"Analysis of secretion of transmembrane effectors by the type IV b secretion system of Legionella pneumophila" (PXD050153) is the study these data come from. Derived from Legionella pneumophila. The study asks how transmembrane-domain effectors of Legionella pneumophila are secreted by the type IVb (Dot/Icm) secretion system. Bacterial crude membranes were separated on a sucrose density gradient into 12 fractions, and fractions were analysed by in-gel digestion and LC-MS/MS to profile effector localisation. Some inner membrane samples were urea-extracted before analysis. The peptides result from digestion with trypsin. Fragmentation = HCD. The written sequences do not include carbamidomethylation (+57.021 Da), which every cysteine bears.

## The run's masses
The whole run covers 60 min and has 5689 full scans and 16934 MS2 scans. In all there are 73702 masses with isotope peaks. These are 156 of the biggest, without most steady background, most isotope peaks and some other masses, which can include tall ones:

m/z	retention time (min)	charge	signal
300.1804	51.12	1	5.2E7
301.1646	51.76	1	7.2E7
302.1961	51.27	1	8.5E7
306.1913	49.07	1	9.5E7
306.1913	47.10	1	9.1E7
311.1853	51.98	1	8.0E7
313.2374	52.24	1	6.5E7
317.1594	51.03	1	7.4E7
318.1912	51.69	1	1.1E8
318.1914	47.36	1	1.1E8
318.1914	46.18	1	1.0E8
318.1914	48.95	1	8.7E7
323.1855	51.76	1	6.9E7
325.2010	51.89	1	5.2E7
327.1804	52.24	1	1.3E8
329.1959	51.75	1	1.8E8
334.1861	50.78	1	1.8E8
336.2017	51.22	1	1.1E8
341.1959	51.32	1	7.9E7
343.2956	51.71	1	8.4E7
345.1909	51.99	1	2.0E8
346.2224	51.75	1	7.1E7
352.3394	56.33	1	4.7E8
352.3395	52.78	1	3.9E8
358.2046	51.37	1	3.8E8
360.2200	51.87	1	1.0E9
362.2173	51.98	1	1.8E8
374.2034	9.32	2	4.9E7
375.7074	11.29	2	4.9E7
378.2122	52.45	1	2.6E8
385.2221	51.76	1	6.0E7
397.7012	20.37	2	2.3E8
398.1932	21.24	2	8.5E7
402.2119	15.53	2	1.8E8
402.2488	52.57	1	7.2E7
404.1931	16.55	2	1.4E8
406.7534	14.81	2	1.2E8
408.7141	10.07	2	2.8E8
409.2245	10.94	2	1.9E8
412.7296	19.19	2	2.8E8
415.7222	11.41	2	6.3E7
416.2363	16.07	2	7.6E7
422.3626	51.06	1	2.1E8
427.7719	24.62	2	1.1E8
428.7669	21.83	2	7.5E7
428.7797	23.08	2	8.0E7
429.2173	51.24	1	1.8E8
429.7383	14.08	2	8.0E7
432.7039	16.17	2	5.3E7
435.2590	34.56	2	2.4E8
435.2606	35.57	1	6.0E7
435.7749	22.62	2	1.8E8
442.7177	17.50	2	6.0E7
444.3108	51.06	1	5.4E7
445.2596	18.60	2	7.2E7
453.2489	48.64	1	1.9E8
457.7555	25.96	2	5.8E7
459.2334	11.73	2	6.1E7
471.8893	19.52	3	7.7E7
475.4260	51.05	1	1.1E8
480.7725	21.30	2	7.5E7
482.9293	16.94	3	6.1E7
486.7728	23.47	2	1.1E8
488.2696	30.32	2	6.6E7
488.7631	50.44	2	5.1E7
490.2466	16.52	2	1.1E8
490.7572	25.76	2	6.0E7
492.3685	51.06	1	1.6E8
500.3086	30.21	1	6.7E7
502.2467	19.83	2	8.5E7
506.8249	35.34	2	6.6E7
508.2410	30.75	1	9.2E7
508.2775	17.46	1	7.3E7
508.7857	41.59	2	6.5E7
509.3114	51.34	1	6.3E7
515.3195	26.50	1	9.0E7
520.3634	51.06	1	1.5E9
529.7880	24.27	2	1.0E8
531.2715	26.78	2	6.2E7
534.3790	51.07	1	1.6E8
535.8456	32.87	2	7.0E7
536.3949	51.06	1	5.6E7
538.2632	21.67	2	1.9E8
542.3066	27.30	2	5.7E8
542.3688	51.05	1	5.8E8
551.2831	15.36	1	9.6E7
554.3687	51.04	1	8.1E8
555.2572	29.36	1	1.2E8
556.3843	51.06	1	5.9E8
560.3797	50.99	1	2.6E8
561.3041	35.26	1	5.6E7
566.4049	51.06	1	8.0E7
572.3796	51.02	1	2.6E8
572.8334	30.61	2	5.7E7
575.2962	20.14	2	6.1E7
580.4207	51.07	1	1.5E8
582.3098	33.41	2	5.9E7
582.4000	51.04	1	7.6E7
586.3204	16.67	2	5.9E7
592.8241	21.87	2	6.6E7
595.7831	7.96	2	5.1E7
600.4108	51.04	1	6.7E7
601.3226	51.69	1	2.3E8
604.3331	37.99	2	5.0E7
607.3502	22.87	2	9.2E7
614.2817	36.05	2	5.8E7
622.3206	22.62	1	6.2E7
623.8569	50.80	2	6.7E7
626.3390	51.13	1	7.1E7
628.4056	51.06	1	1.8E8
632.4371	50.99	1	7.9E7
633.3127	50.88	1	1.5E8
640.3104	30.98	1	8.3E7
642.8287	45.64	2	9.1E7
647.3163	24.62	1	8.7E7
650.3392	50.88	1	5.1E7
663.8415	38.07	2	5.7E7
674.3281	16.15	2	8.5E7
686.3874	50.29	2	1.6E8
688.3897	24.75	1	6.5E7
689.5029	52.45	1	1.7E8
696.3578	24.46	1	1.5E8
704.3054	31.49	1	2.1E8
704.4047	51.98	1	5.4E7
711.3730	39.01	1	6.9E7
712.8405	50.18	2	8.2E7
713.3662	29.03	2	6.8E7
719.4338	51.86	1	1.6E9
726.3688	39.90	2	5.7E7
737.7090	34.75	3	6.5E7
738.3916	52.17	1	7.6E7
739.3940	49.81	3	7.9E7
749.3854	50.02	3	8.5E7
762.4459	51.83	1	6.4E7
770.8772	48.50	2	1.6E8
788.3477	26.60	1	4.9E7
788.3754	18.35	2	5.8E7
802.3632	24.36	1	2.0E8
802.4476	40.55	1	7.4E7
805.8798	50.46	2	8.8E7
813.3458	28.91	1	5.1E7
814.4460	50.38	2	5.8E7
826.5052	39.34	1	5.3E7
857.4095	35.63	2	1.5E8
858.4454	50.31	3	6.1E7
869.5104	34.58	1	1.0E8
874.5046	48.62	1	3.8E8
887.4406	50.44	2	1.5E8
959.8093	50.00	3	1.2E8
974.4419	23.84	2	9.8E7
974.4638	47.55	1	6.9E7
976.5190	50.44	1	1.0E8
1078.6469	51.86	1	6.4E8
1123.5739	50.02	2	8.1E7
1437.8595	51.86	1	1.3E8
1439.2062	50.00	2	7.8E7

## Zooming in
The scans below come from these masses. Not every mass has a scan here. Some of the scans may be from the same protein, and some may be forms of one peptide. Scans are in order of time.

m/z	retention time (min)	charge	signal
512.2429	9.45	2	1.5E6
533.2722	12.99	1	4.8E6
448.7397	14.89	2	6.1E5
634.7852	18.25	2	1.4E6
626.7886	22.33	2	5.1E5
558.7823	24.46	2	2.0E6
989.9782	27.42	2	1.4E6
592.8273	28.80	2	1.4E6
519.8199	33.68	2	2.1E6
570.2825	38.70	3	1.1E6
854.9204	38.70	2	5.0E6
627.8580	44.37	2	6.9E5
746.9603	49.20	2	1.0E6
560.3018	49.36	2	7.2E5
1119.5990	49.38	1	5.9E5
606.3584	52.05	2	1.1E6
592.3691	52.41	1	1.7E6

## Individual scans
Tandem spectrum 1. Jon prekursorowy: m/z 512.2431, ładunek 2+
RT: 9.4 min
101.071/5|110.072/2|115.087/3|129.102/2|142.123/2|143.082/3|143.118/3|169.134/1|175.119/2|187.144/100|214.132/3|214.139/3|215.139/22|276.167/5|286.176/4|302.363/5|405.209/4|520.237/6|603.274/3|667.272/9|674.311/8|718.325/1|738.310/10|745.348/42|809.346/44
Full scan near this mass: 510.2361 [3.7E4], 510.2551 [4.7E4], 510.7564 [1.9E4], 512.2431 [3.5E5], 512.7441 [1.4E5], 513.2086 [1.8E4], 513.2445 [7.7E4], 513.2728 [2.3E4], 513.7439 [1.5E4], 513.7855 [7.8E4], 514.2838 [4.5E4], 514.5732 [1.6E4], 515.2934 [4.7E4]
Interpretation: TIAAM(ox)DETR
Match probability: 99%
Lower-ranked matches: -
Source protein: Helix-turn-helix domain-containing protein (JBJ86_03145, A0AAN5SZX5)
Annotation:
115.09: int. AA-CO
143.08: int. AA
175.12: y1
187.14: a2
215.14: b2
276.17: y2
286.18: b3
405.21: y3
520.24: y4
603.27: y5-CH4SO
667.27: y5
674.31: y6-CH4SO
738.31: y6
745.35: y7-CH4SO
809.35: y7

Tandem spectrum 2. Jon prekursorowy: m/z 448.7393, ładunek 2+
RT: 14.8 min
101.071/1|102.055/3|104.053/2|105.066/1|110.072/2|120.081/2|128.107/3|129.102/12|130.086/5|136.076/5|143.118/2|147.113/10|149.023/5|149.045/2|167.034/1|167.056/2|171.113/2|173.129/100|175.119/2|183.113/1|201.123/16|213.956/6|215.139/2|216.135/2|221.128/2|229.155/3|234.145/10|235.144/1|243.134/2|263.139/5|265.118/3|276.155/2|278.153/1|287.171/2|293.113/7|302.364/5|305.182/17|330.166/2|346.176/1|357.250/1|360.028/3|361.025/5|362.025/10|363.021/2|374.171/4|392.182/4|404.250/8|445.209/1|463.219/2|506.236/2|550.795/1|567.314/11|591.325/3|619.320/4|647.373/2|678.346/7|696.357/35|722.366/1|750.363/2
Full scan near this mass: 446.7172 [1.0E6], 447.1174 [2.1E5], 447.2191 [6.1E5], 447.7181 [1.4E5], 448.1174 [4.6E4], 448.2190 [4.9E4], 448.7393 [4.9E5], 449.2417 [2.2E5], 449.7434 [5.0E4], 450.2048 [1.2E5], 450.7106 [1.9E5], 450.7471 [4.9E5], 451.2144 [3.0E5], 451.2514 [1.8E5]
Interpretation: SIEYVASK
Match probability: 99%
Lower-ranked matches: -
Source protein: Helix-turn-helix domain-containing protein (JBJ86_03145, A0AAN5SZX5)
Annotation:
102.06: immonium E
129.10: y1-H2O
130.09: y1-NH3
136.08: immonium Y
143.12: int. VA-CO
147.11: y1
171.11: int. VA
173.13: a2
183.11: b2-H2O
201.12: b2
215.14: int. IE-CO
216.14: y2-H2O
234.15: y2
235.14: int. YV-CO
243.13: int. IE
263.14: int. YV
265.12: int. EY-CO
287.17: y3-H2O
293.11: int. EY
305.18: y3
330.17: b3
374.17: int. EYV-H2O
392.18: int. EYV
404.25: y4
463.22: int. EYVA
567.31: y5
678.35: y6-H2O
696.36: y6
750.36: b7

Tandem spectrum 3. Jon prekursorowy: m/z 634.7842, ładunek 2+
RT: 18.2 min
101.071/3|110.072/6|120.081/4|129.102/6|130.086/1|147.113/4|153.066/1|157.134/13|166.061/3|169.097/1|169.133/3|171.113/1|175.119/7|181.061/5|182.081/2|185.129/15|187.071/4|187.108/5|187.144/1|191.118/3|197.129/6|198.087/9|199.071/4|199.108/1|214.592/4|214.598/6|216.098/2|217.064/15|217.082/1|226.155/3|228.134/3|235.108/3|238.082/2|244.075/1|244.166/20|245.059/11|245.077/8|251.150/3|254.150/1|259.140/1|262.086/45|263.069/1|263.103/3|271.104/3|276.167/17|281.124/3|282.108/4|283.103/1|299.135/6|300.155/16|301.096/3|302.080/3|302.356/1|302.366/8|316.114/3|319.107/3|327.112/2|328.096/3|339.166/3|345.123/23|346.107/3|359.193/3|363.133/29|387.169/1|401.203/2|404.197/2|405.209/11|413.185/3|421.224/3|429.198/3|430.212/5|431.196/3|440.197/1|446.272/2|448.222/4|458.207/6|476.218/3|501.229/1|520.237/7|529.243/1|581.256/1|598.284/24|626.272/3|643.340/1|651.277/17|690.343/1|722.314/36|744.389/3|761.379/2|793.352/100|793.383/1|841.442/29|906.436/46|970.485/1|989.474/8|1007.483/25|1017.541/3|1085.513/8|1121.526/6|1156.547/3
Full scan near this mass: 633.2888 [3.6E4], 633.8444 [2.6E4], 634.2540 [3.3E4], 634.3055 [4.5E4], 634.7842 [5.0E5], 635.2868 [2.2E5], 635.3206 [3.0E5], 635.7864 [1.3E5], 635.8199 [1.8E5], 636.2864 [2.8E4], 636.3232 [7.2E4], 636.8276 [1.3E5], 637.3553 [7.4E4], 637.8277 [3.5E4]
Against scan 1, the neutral mass is about 245.08 Da heavier. The peaks in common include scan 1's y1, y2, y3 and y4.
Interpretation: M(ox)NTIAAMDETR
Match probability: 99%
Lower-ranked matches: -
Source protein: Helix-turn-helix domain-containing protein (JBJ86_03145, A0AAN5SZX5)
Annotation:
157.13: int. IA-CO
175.12: y1
185.13: int. IA
198.09: b2-CH4SO
216.10: int. NT
217.08: int. DE-CO
244.08: b2-H2O
245.06: b2-NH3
245.08: int. DE
259.14: y2-NH3
262.09: b2
276.17: y2
299.14: b3-CH4SO
345.12: b3-H2O
346.11: b3-NH3
363.13: b3
405.21: y3
448.22: a4
458.21: b4-H2O
476.22: b4
520.24: y4
529.24: b5-H2O
626.27: parent-NH3^2
651.28: y5
722.31: y6
793.35: y7
906.44: y8
989.47: y9-H2O
1007.48: y9
1121.53: y10

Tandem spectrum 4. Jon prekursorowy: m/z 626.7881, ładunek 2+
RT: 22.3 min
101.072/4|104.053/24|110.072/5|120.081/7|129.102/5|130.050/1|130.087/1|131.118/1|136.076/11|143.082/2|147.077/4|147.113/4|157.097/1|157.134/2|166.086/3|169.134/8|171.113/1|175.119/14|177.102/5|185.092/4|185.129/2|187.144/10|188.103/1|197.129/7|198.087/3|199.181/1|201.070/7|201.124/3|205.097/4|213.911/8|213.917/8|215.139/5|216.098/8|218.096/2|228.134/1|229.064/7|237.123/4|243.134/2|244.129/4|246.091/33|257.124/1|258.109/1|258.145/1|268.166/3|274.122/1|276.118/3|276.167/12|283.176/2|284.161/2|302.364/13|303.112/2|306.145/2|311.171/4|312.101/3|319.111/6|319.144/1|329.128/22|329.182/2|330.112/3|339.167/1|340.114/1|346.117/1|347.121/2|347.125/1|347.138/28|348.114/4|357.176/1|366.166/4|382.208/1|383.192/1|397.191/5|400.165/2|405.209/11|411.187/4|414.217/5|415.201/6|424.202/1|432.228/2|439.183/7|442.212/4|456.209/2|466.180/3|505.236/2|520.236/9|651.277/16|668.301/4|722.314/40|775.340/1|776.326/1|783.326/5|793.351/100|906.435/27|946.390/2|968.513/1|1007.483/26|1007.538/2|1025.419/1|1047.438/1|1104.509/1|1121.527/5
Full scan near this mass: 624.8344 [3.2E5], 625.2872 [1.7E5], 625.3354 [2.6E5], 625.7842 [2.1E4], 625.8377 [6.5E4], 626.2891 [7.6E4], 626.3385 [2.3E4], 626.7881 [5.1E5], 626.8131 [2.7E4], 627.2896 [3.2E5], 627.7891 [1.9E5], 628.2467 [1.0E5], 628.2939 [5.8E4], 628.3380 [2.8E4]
Relative to scan 3, this peptide measures about 15.99 Da lighter. Recurring here: scan 3's y3, y4, y5, y6, y7, y8, y9 and y10. Moved by the same mass: that scan's b2 to 246.09, b3 to 347.14.
Interpretation: MNTIAAMDETR
Match probability: 99%
Lower-ranked matches: -
Source protein: Helix-turn-helix domain-containing protein (JBJ86_03145, A0AAN5SZX5)
Annotation:
104.05: immonium M
143.08: int. AA
157.13: int. IA-CO
175.12: y1
185.13: int. IA
187.14: int. TI-CO
188.10: int. NT-CO
197.13: int. TI-H2O
198.09: int. NT-H2O
215.14: int. TI
216.10: int. NT
218.10: a2
229.06: b2-NH3
246.09: b2
274.12: int. AAM
276.17: y2
311.17: int. NTI-H2O
319.14: a3
329.13: b3-H2O
329.18: int. NTI
330.11: b3-NH3
347.14: b3
405.21: y3
442.21: b4-H2O
520.24: y4
651.28: y5
722.31: y6
775.34: y7-H2O
776.33: y7-NH3
793.35: y7
906.44: y8
1007.48: y9
1104.51: y10-NH3
1121.53: y10

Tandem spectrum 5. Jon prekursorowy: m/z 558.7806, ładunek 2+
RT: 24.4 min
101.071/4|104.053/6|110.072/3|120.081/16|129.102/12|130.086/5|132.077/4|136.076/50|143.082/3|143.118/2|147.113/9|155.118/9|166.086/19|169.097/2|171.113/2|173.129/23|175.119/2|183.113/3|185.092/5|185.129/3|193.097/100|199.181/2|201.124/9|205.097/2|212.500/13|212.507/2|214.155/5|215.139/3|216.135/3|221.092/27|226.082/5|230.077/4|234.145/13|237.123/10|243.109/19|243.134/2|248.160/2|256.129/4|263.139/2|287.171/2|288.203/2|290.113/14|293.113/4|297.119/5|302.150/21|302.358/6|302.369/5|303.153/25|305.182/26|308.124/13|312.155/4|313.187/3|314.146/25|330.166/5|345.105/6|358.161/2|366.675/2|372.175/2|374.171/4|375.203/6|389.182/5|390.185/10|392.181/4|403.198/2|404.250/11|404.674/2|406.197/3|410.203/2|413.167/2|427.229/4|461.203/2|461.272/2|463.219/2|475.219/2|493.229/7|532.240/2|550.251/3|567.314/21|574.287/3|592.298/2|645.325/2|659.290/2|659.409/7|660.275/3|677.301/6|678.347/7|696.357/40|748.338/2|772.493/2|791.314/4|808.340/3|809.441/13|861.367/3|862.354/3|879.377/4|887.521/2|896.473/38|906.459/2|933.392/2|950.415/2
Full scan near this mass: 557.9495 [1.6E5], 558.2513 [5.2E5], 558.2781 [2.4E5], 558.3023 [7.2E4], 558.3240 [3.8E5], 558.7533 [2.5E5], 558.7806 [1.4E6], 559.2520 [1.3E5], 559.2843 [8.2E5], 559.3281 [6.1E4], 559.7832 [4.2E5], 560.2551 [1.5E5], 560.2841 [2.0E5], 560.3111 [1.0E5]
Compared with scan 2, the neutral mass is about 220.08 Da heavier. Recurring here: that scan's y1, y2, y3, y4, y5 and y6. Moved by the same mass: that scan's b3 to 550.25 (b5 here).
Interpretation: GYSIEYVASK
Match probability: 99%
Lower-ranked matches: -
Source protein: Helix-turn-helix domain-containing protein (JBJ86_03145, A0AAN5SZX5)
Annotation:
129.10: y1-H2O
130.09: y1-NH3
136.08: immonium Y
143.12: int. VA-CO
147.11: y1
171.11: int. VA
173.13: int. SI-CO
183.11: int. SI-H2O
193.10: a2
201.12: int. SI
215.14: int. IE-CO
216.14: y2-H2O
221.09: b2
234.15: y2
243.13: int. IE
263.14: int. YV
287.17: y3-H2O
290.11: b3-H2O
293.11: int. EY
305.18: y3
308.12: b3
312.16: int. SIE-H2O
330.17: int. SIE
374.17: int. EYV-H2O
392.18: int. EYV
403.20: b4-H2O
404.25: y4
406.20: int. IEY
463.22: int. EYVA
493.23: int. YSIE
532.24: b5-H2O
550.25: b5
567.31: y5
678.35: y6-H2O
696.36: y6
809.44: y7
896.47: y8

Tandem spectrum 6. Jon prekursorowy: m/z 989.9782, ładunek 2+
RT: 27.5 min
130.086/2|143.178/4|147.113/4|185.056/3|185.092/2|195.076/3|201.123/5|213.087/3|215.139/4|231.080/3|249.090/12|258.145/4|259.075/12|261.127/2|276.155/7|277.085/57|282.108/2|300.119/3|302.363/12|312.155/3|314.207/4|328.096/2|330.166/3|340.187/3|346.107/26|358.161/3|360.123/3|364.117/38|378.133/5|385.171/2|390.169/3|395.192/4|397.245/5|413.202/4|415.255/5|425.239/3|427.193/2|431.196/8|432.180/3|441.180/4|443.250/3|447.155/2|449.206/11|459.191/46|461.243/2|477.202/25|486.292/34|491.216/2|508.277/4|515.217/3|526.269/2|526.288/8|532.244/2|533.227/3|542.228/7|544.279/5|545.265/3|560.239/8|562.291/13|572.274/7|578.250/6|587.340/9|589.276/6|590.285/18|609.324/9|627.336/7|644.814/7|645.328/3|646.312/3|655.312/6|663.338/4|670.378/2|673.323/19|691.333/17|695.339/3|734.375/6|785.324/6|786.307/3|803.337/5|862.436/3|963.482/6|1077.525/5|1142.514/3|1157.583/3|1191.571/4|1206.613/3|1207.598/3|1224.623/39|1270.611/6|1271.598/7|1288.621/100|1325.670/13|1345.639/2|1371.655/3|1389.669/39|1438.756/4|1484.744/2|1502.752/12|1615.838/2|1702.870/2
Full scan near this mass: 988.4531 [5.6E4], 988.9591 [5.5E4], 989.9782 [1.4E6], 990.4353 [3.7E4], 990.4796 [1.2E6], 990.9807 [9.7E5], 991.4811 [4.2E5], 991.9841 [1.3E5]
Interpretation: M(ox)ESLLTPNNTQM(ox)TPLEK
Match probability: 99%
Lower-ranked matches: -
Source protein: Helix-turn-helix domain-containing protein (JBJ86_03145, A0AAN5SZX5)
Annotation:
130.09: y1-NH3
147.11: y1
201.12: int. SL
213.09: b2-CH4SO
215.14: int. LT
249.09: a2
258.15: y2-H2O
259.08: b2-H2O
276.16: y2
277.09: b2
300.12: b3-CH4SO
312.16: int. ESL-H2O
314.21: int. SLL
330.17: int. ESL
340.19: int. PLE
346.11: b3-H2O
364.12: b3
413.20: b4-CH4SO
415.26: int. SLLT
427.19: int. TPNN
443.25: int. ESLL
449.21: a4
459.19: b4-H2O
477.20: b4
486.29: y4
526.29: b5-CH4SO
562.29: a5
572.27: b5-H2O
587.34: y5
590.29: b5
627.34: b6-CH4SO
644.81: y11^2
663.34: a6
670.38: y6-CH4SO
673.32: b6-H2O
691.33: b6
695.34: y12^2
734.38: y6
862.44: y7
963.48: y8
1077.53: y9
1191.57: y10
1224.62: y11-CH4SO
1270.61: y11-H2O
1271.60: y11-NH3
1288.62: y11
1325.67: y12-CH4SO
1371.66: y12-H2O
1389.67: y12
1438.76: y13-CH4SO
1484.74: y13-H2O
1502.75: y13
1615.84: y14
1702.87: y15

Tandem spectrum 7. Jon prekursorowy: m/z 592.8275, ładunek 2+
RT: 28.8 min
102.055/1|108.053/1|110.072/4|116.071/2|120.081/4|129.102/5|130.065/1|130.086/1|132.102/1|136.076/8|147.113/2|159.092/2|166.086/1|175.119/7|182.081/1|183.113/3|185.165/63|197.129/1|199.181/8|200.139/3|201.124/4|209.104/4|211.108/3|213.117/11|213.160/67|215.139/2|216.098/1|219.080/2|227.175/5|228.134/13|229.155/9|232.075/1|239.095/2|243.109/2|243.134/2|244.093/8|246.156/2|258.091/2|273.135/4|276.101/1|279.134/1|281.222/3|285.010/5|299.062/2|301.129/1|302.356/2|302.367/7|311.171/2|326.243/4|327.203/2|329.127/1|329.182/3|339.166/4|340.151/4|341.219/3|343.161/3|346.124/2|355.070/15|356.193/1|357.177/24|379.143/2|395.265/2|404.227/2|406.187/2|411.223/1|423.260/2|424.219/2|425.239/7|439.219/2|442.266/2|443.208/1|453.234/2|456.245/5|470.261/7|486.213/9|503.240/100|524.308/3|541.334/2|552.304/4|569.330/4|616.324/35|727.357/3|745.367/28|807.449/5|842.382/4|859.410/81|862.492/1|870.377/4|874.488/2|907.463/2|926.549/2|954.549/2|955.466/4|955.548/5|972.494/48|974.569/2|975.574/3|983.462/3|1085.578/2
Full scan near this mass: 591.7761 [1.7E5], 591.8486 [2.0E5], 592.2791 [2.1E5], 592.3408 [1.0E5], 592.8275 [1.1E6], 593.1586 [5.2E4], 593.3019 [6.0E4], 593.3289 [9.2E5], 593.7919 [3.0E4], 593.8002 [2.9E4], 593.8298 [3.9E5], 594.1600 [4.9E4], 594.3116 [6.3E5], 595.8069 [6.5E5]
Interpretation: VLINEIPCAR
Match probability: 99%
Lower-ranked matches: -
Source protein: ABC transporter ATP-binding protein (JBJ86_06850, A0AAN5PIT4)
Annotation:
102.06: immonium E
175.12: y1
185.17: a2
199.18: int. LI-CO
200.14: int. IN-CO
213.16: b2
215.14: int. EI-CO
216.10: int. NE-CO
227.18: int. LI
228.13: int. IN
232.08: int. CA
243.13: int. EI
244.09: int. NE
246.16: y2
258.09: int. PC
326.24: b3
329.13: int. PCA
339.17: int. INE-H2O
341.22: int. LIN
357.18: int. INE
406.19: y3
423.26: b4-NH3
470.26: int. LINE
486.21: y4-NH3
503.24: y4
541.33: a5
552.30: b5-NH3
569.33: b5
616.32: y5
727.36: y6-H2O
745.37: y6
842.38: y7-NH3
859.41: y7
955.47: y8-NH3
972.49: y8
1085.58: y9

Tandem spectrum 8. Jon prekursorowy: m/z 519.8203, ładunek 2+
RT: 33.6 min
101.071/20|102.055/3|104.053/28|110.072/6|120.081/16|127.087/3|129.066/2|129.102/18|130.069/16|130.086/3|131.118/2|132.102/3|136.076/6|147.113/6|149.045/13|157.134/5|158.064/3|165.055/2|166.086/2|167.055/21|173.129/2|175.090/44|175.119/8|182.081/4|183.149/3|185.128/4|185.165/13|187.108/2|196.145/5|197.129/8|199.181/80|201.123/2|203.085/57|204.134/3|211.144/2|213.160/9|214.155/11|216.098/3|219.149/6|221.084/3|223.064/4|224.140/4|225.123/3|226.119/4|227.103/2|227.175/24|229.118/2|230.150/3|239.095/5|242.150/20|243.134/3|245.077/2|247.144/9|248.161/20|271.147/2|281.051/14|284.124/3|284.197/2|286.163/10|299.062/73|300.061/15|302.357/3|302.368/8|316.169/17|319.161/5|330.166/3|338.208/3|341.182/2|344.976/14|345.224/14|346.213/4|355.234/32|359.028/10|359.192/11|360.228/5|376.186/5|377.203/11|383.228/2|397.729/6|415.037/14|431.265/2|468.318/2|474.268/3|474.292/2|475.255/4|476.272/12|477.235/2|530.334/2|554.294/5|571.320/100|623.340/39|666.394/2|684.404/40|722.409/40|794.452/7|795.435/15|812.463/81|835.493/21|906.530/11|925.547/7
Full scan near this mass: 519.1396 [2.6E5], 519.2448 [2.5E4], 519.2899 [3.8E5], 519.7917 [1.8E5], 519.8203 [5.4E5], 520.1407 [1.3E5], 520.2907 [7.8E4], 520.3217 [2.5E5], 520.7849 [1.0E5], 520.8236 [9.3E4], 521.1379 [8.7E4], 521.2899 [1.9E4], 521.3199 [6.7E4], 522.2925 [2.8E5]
Interpretation: IIQLPEGLR
Match probability: 99%
Lower-ranked matches: -
Source protein: ABC transporter ATP-binding protein (JBJ86_06850, A0AAN5PIT4)
Annotation:
101.07: immonium Q
102.06: immonium E
175.12: y1
199.18: a2
227.18: b2
284.12: int. PEG
286.16: y5^2
338.21: b3-NH3
345.22: y3
355.23: b3
397.73: y7-H2O^2
468.32: b4
474.27: y4
554.29: y5-NH3
571.32: y5
666.39: y6-H2O
684.40: y6
794.45: y7-H2O
795.44: y7-NH3
812.46: y7
925.55: y8
Apparently also in the isolation window: MAIVFVETK (2+, m/z 519.29): y1 147.11, b2 203.09, y2 248.16, b3 316.17, y3 377.20, y4 476.27, y5 623.34, y6 722.41, y7 835.49, y8 906.53

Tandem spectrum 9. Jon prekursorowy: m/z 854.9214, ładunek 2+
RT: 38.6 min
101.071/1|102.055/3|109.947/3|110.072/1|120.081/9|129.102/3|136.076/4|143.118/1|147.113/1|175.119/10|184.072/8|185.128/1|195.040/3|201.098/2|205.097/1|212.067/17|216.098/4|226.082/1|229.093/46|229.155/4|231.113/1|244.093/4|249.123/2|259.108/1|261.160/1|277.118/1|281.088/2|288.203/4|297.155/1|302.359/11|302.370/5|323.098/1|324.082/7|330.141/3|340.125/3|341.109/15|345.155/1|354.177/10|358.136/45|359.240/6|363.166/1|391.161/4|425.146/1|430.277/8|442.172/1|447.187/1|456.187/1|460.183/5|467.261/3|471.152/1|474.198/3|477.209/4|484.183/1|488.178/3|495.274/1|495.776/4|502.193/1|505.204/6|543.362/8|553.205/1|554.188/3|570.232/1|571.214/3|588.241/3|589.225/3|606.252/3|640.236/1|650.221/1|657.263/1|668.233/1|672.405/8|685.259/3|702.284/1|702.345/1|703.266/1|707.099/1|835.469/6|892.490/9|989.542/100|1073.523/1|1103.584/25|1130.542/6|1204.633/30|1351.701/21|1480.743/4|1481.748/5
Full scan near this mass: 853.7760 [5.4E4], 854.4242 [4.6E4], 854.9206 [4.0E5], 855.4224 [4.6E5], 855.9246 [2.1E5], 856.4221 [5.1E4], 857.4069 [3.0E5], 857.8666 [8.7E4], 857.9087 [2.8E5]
Interpretation: NNEFTNPGYELAALR
Match probability: 99%
Lower-ranked matches: -
Source protein: Helix-turn-helix domain-containing protein (JBJ86_03145, A0AAN5SZX5)
Annotation:
102.06: immonium E
120.08: immonium F
136.08: immonium Y
175.12: y1
185.13: int. LA
201.10: a2
212.07: b2-NH3
216.10: int. TN
226.08: int. NE-H2O
229.09: b2
231.11: int. FT-H2O
244.09: int. NE
249.12: int. FT
259.11: int. EF-H2O
277.12: int. EF
288.20: y2
330.14: a3
340.13: b3-H2O
341.11: b3-NH3
345.16: int. FTN-H2O
358.14: b3
359.24: y3
363.17: int. FTN
391.16: int. NEF
430.28: y4
447.19: int. PGYE
477.21: a4
488.18: b4-NH3
495.27: y9^2
505.20: b4
543.36: y5
588.24: b5-H2O
589.23: b5-NH3
606.25: b5
672.41: y6
702.28: b6-H2O
703.27: b6-NH3
835.47: y7
892.49: y8
989.54: y9
1103.58: y10
1204.63: y11
1351.70: y12
1480.74: y13
1481.75: y13 isotope

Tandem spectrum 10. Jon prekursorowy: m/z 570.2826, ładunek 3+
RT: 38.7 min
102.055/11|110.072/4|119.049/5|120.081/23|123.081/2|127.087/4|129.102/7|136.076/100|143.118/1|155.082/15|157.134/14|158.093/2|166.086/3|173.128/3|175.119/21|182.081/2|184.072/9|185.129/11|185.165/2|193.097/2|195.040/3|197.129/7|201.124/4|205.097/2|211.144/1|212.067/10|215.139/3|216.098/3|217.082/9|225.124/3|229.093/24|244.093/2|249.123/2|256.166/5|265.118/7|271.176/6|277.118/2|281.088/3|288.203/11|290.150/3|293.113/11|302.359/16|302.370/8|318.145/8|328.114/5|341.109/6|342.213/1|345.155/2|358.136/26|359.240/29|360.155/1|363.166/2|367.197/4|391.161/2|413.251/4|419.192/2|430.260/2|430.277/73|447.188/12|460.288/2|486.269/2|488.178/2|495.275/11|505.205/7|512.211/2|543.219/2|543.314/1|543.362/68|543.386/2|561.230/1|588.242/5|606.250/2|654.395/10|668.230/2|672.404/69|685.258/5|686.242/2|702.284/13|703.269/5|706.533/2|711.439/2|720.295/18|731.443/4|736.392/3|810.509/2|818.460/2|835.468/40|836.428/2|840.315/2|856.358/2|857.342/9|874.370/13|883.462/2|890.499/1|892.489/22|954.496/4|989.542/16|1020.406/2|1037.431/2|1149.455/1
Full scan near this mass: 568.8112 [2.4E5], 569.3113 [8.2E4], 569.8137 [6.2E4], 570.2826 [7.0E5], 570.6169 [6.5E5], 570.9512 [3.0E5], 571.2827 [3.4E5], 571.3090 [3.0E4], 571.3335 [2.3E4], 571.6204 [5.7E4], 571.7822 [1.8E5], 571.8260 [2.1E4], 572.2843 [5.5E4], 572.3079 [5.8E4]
The same neutral mass as scan 9, at another charge and at about the same time. Recurring here: scan 9's y3, y4, y5, y6, y7, y8, y9 and y9^2.
Interpretation: NNEFTNPGYELAALR
Match probability: 99%
Lower-ranked matches: -
Source protein: Helix-turn-helix domain-containing protein (JBJ86_03145, A0AAN5SZX5)
Annotation:
102.06: immonium E
120.08: immonium F
127.09: int. PG-CO
136.08: immonium Y
155.08: int. PG
157.13: int. LA-CO
158.09: y1-NH3
175.12: y1
185.13: int. LA
212.07: b2-NH3
216.10: int. TN
229.09: b2
244.09: int. NE
249.12: int. FT
256.17: int. LAA
265.12: int. YE-CO
271.18: y2-NH3
277.12: int. EF
288.20: y2
293.11: int. YE
318.15: int. PGY
341.11: b3-NH3
342.21: y3-NH3
345.16: int. FTN-H2O
358.14: b3
359.24: y3
363.17: int. FTN
391.16: int. NEF
413.25: y4-NH3
430.28: y4
447.19: int. PGYE
486.27: y9-H2O^2
488.18: b4-NH3
495.28: y9^2
505.21: b4
543.36: y5
588.24: b5-H2O
606.25: b5
654.40: y6-H2O
672.40: y6
702.28: b6-H2O
703.27: b6-NH3
720.30: b6
835.47: y7
856.36: b8-H2O
857.34: b8-NH3
874.37: b8
892.49: y8
989.54: y9
1020.41: b9-NH3
1037.43: b9
1149.46: b10-NH3

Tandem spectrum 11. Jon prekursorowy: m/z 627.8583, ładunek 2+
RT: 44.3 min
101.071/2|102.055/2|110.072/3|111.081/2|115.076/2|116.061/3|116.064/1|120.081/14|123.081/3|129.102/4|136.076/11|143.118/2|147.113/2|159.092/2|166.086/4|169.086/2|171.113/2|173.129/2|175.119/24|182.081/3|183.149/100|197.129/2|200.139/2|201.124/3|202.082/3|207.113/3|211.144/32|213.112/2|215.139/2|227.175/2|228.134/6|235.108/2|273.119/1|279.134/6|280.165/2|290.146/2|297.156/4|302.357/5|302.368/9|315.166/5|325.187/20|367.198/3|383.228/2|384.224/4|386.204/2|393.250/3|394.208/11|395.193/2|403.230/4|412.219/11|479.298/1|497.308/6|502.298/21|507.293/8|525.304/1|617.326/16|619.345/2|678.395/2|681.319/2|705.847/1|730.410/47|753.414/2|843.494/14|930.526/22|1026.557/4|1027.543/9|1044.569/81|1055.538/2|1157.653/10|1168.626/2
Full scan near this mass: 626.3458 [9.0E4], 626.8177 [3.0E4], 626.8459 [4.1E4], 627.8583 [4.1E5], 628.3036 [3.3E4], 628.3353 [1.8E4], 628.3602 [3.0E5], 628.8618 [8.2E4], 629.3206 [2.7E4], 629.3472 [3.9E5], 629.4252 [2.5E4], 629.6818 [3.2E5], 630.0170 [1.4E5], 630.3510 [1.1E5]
Interpretation: PINSIIDVLDR
Match probability: 95%
Lower-ranked matches: PINSILDVLDR - 5%
I/L variants: identical fragment masses.
Source protein: ABC transporter ATP-binding protein (JBJ86_06850, A0AAN5PIT4)
Annotation (first sequence):
173.13: int. SI-CO
175.12: y1
183.15: a2
200.14: int. IN-CO
201.12: int. SI
202.08: int. NS
211.14: b2
227.18: int. II
228.13: int. IN
273.12: y2-NH3
290.15: y2
297.16: int. INS-H2O
315.17: int. INS
325.19: b3
384.22: a4
386.20: y3-NH3
394.21: b4-H2O
395.19: b4-NH3
403.23: y3
412.22: b4
497.31: a5
502.30: y4
507.29: b5-H2O
525.30: b5
617.33: y5
619.35: parent-NH3^2
730.41: y6
753.41: b7
843.49: y7
930.53: y8
1026.56: y9-H2O
1027.54: y9-NH3
1044.57: y9
1157.65: y10

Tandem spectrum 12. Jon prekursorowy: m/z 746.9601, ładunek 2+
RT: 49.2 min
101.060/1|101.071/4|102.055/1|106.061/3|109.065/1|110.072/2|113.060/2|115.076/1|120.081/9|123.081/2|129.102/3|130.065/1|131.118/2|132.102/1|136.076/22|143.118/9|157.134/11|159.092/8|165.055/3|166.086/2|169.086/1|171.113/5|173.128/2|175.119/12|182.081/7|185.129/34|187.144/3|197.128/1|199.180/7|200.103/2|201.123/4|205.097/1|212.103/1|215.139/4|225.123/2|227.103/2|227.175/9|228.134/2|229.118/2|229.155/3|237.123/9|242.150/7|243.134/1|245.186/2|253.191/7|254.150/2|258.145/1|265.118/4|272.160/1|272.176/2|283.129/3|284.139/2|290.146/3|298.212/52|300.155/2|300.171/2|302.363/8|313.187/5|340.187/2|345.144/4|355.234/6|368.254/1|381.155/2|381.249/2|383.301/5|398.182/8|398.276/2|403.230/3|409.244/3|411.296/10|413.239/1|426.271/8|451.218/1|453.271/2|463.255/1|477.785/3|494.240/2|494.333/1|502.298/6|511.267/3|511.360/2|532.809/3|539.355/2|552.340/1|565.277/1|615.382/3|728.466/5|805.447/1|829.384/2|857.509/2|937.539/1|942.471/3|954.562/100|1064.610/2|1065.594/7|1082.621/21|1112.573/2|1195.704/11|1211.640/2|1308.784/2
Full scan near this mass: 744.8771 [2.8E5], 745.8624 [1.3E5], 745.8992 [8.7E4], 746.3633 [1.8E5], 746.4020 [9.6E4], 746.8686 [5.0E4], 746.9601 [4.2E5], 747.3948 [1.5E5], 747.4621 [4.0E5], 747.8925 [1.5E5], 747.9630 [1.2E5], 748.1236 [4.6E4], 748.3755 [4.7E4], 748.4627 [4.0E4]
Interpretation: ALLLQPELIVIDR
Match probability: 85%
Lower-ranked matches: AILLQPELIVIDR - 10%
I/L variants: identical fragment masses.
Source protein: ABC transporter ATP-binding protein (JBJ86_06850, A0AAN5PIT4)
Annotation (first sequence):
101.07: immonium Q
102.06: immonium E
157.13: a2
175.12: y1
185.13: b2
199.18: int. LL-CO
201.12: int. ID-CO
215.14: int. EL-CO
225.12: int. EL-H2O
227.10: int. PE
227.18: int. LL
229.12: int. ID
242.15: int. LQ
243.13: int. EL
290.15: y2
298.21: b3
340.19: int. PEL
355.23: int. LLQ
383.30: a4
403.23: y3
411.30: b4
453.27: int. PELI
477.79: y8^2
502.30: y4
511.36: a5
532.81: y9-H2O^2
539.36: b5
552.34: int. PELIV
615.38: y5
728.47: y6
857.51: y7
937.54: y8-NH3
954.56: y8
1064.61: y9-H2O
1065.59: y9-NH3
1082.62: y9
1195.70: y10
1308.78: y11

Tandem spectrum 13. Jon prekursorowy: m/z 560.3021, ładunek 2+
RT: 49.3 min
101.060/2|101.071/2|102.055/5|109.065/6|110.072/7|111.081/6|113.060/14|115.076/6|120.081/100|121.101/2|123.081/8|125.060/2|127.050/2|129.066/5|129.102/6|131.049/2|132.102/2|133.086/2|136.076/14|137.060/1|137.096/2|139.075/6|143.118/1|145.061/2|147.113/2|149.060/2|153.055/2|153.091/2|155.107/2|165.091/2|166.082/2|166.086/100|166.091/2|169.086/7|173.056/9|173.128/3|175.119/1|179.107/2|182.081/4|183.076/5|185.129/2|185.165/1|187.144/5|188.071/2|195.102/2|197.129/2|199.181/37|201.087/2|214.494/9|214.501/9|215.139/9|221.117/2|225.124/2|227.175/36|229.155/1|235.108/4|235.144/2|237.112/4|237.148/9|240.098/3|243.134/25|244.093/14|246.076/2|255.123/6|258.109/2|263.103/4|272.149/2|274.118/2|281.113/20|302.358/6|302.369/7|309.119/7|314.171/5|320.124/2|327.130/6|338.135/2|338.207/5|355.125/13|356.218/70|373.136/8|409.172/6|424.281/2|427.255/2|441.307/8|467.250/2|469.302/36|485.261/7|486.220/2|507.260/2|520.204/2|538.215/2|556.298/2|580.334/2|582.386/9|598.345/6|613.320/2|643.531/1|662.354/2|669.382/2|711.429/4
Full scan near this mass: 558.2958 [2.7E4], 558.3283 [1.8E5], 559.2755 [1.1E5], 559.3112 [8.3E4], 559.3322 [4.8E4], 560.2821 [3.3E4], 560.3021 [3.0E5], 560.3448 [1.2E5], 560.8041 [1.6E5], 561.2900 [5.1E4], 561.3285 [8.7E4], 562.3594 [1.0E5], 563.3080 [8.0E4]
Interpretation: IIELIEAGDF
Match probability: 99%
Lower-ranked matches: -
Source protein: Helix-turn-helix domain-containing protein (JBJ86_03145, A0AAN5SZX5)
Annotation:
101.07: int. AG-CO
102.06: immonium E
120.08: immonium F
129.07: int. AG
145.06: int. GD-CO
166.09: y1
173.06: int. GD
183.08: int. EA-H2O
199.18: a2
201.09: int. EA
215.14: int. IE-CO
225.12: int. IE-H2O
227.18: b2
240.10: int. EAG-H2O
243.13: int. IE
244.09: int. AGD
258.11: int. EAG
263.10: y2-H2O
281.11: y2
314.17: int. IEA
320.12: y3-H2O
338.14: y3
338.21: b3-H2O
356.22: b3
373.14: int. EAGD
409.17: y4
427.26: int. LIEA
441.31: a4
469.30: b4
485.26: int. ELIE
520.20: y5-H2O
538.22: y5
582.39: b5
711.43: b6

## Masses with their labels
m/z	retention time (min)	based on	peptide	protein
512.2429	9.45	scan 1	TIAAM(ox)DETR	Helix-turn-helix domain-containing protein (A0AAN5SZX5)
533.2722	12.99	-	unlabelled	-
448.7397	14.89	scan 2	SIEYVASK	Helix-turn-helix domain-containing protein (A0AAN5SZX5)
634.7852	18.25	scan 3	M(ox)NTIAAMDETR	Helix-turn-helix domain-containing protein (A0AAN5SZX5)
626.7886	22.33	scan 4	MNTIAAMDETR	Helix-turn-helix domain-containing protein (A0AAN5SZX5)
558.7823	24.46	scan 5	GYSIEYVASK	Helix-turn-helix domain-containing protein (A0AAN5SZX5)
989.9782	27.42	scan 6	M(ox)ESLLTPNNTQM(ox)TPLEK	Helix-turn-helix domain-containing protein (A0AAN5SZX5)
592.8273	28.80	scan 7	VLINEIPCAR	ABC transporter ATP-binding protein (A0AAN5PIT4)
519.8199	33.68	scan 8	IIQLPEGLR	ABC transporter ATP-binding protein (A0AAN5PIT4)
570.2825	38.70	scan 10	NNEFTNPGYELAALR	Helix-turn-helix domain-containing protein (A0AAN5SZX5)
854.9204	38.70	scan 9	NNEFTNPGYELAALR	Helix-turn-helix domain-containing protein (A0AAN5SZX5)
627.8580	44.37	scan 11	PINSIIDVLDR	ABC transporter ATP-binding protein (A0AAN5PIT4)
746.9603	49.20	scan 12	ALLLQPELIVIDR	ABC transporter ATP-binding protein (A0AAN5PIT4)
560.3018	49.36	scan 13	IIELIEAGDF	Helix-turn-helix domain-containing protein (A0AAN5SZX5)
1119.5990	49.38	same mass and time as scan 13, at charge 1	IIELIEAGDF	Helix-turn-helix domain-containing protein (A0AAN5SZX5)
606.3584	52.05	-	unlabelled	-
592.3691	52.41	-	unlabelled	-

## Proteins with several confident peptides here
- Scans 1, 2, 3, 4, 5, 6, 9, 10 and 13: 7 peptides of Helix-turn-helix domain-containing protein (JBJ86_03145, A0AAN5SZX5). These scans cover residues 1-26, 30-39, 46-55 and 170-186 of its 189 residues.
- Scans 7, 8, 11 and 12: 4 peptides of ABC transporter ATP-binding protein (JBJ86_06850, A0AAN5PIT4). These scans cover residues 5-15, 380-389, 441-449 and 472-484 of its 529 residues.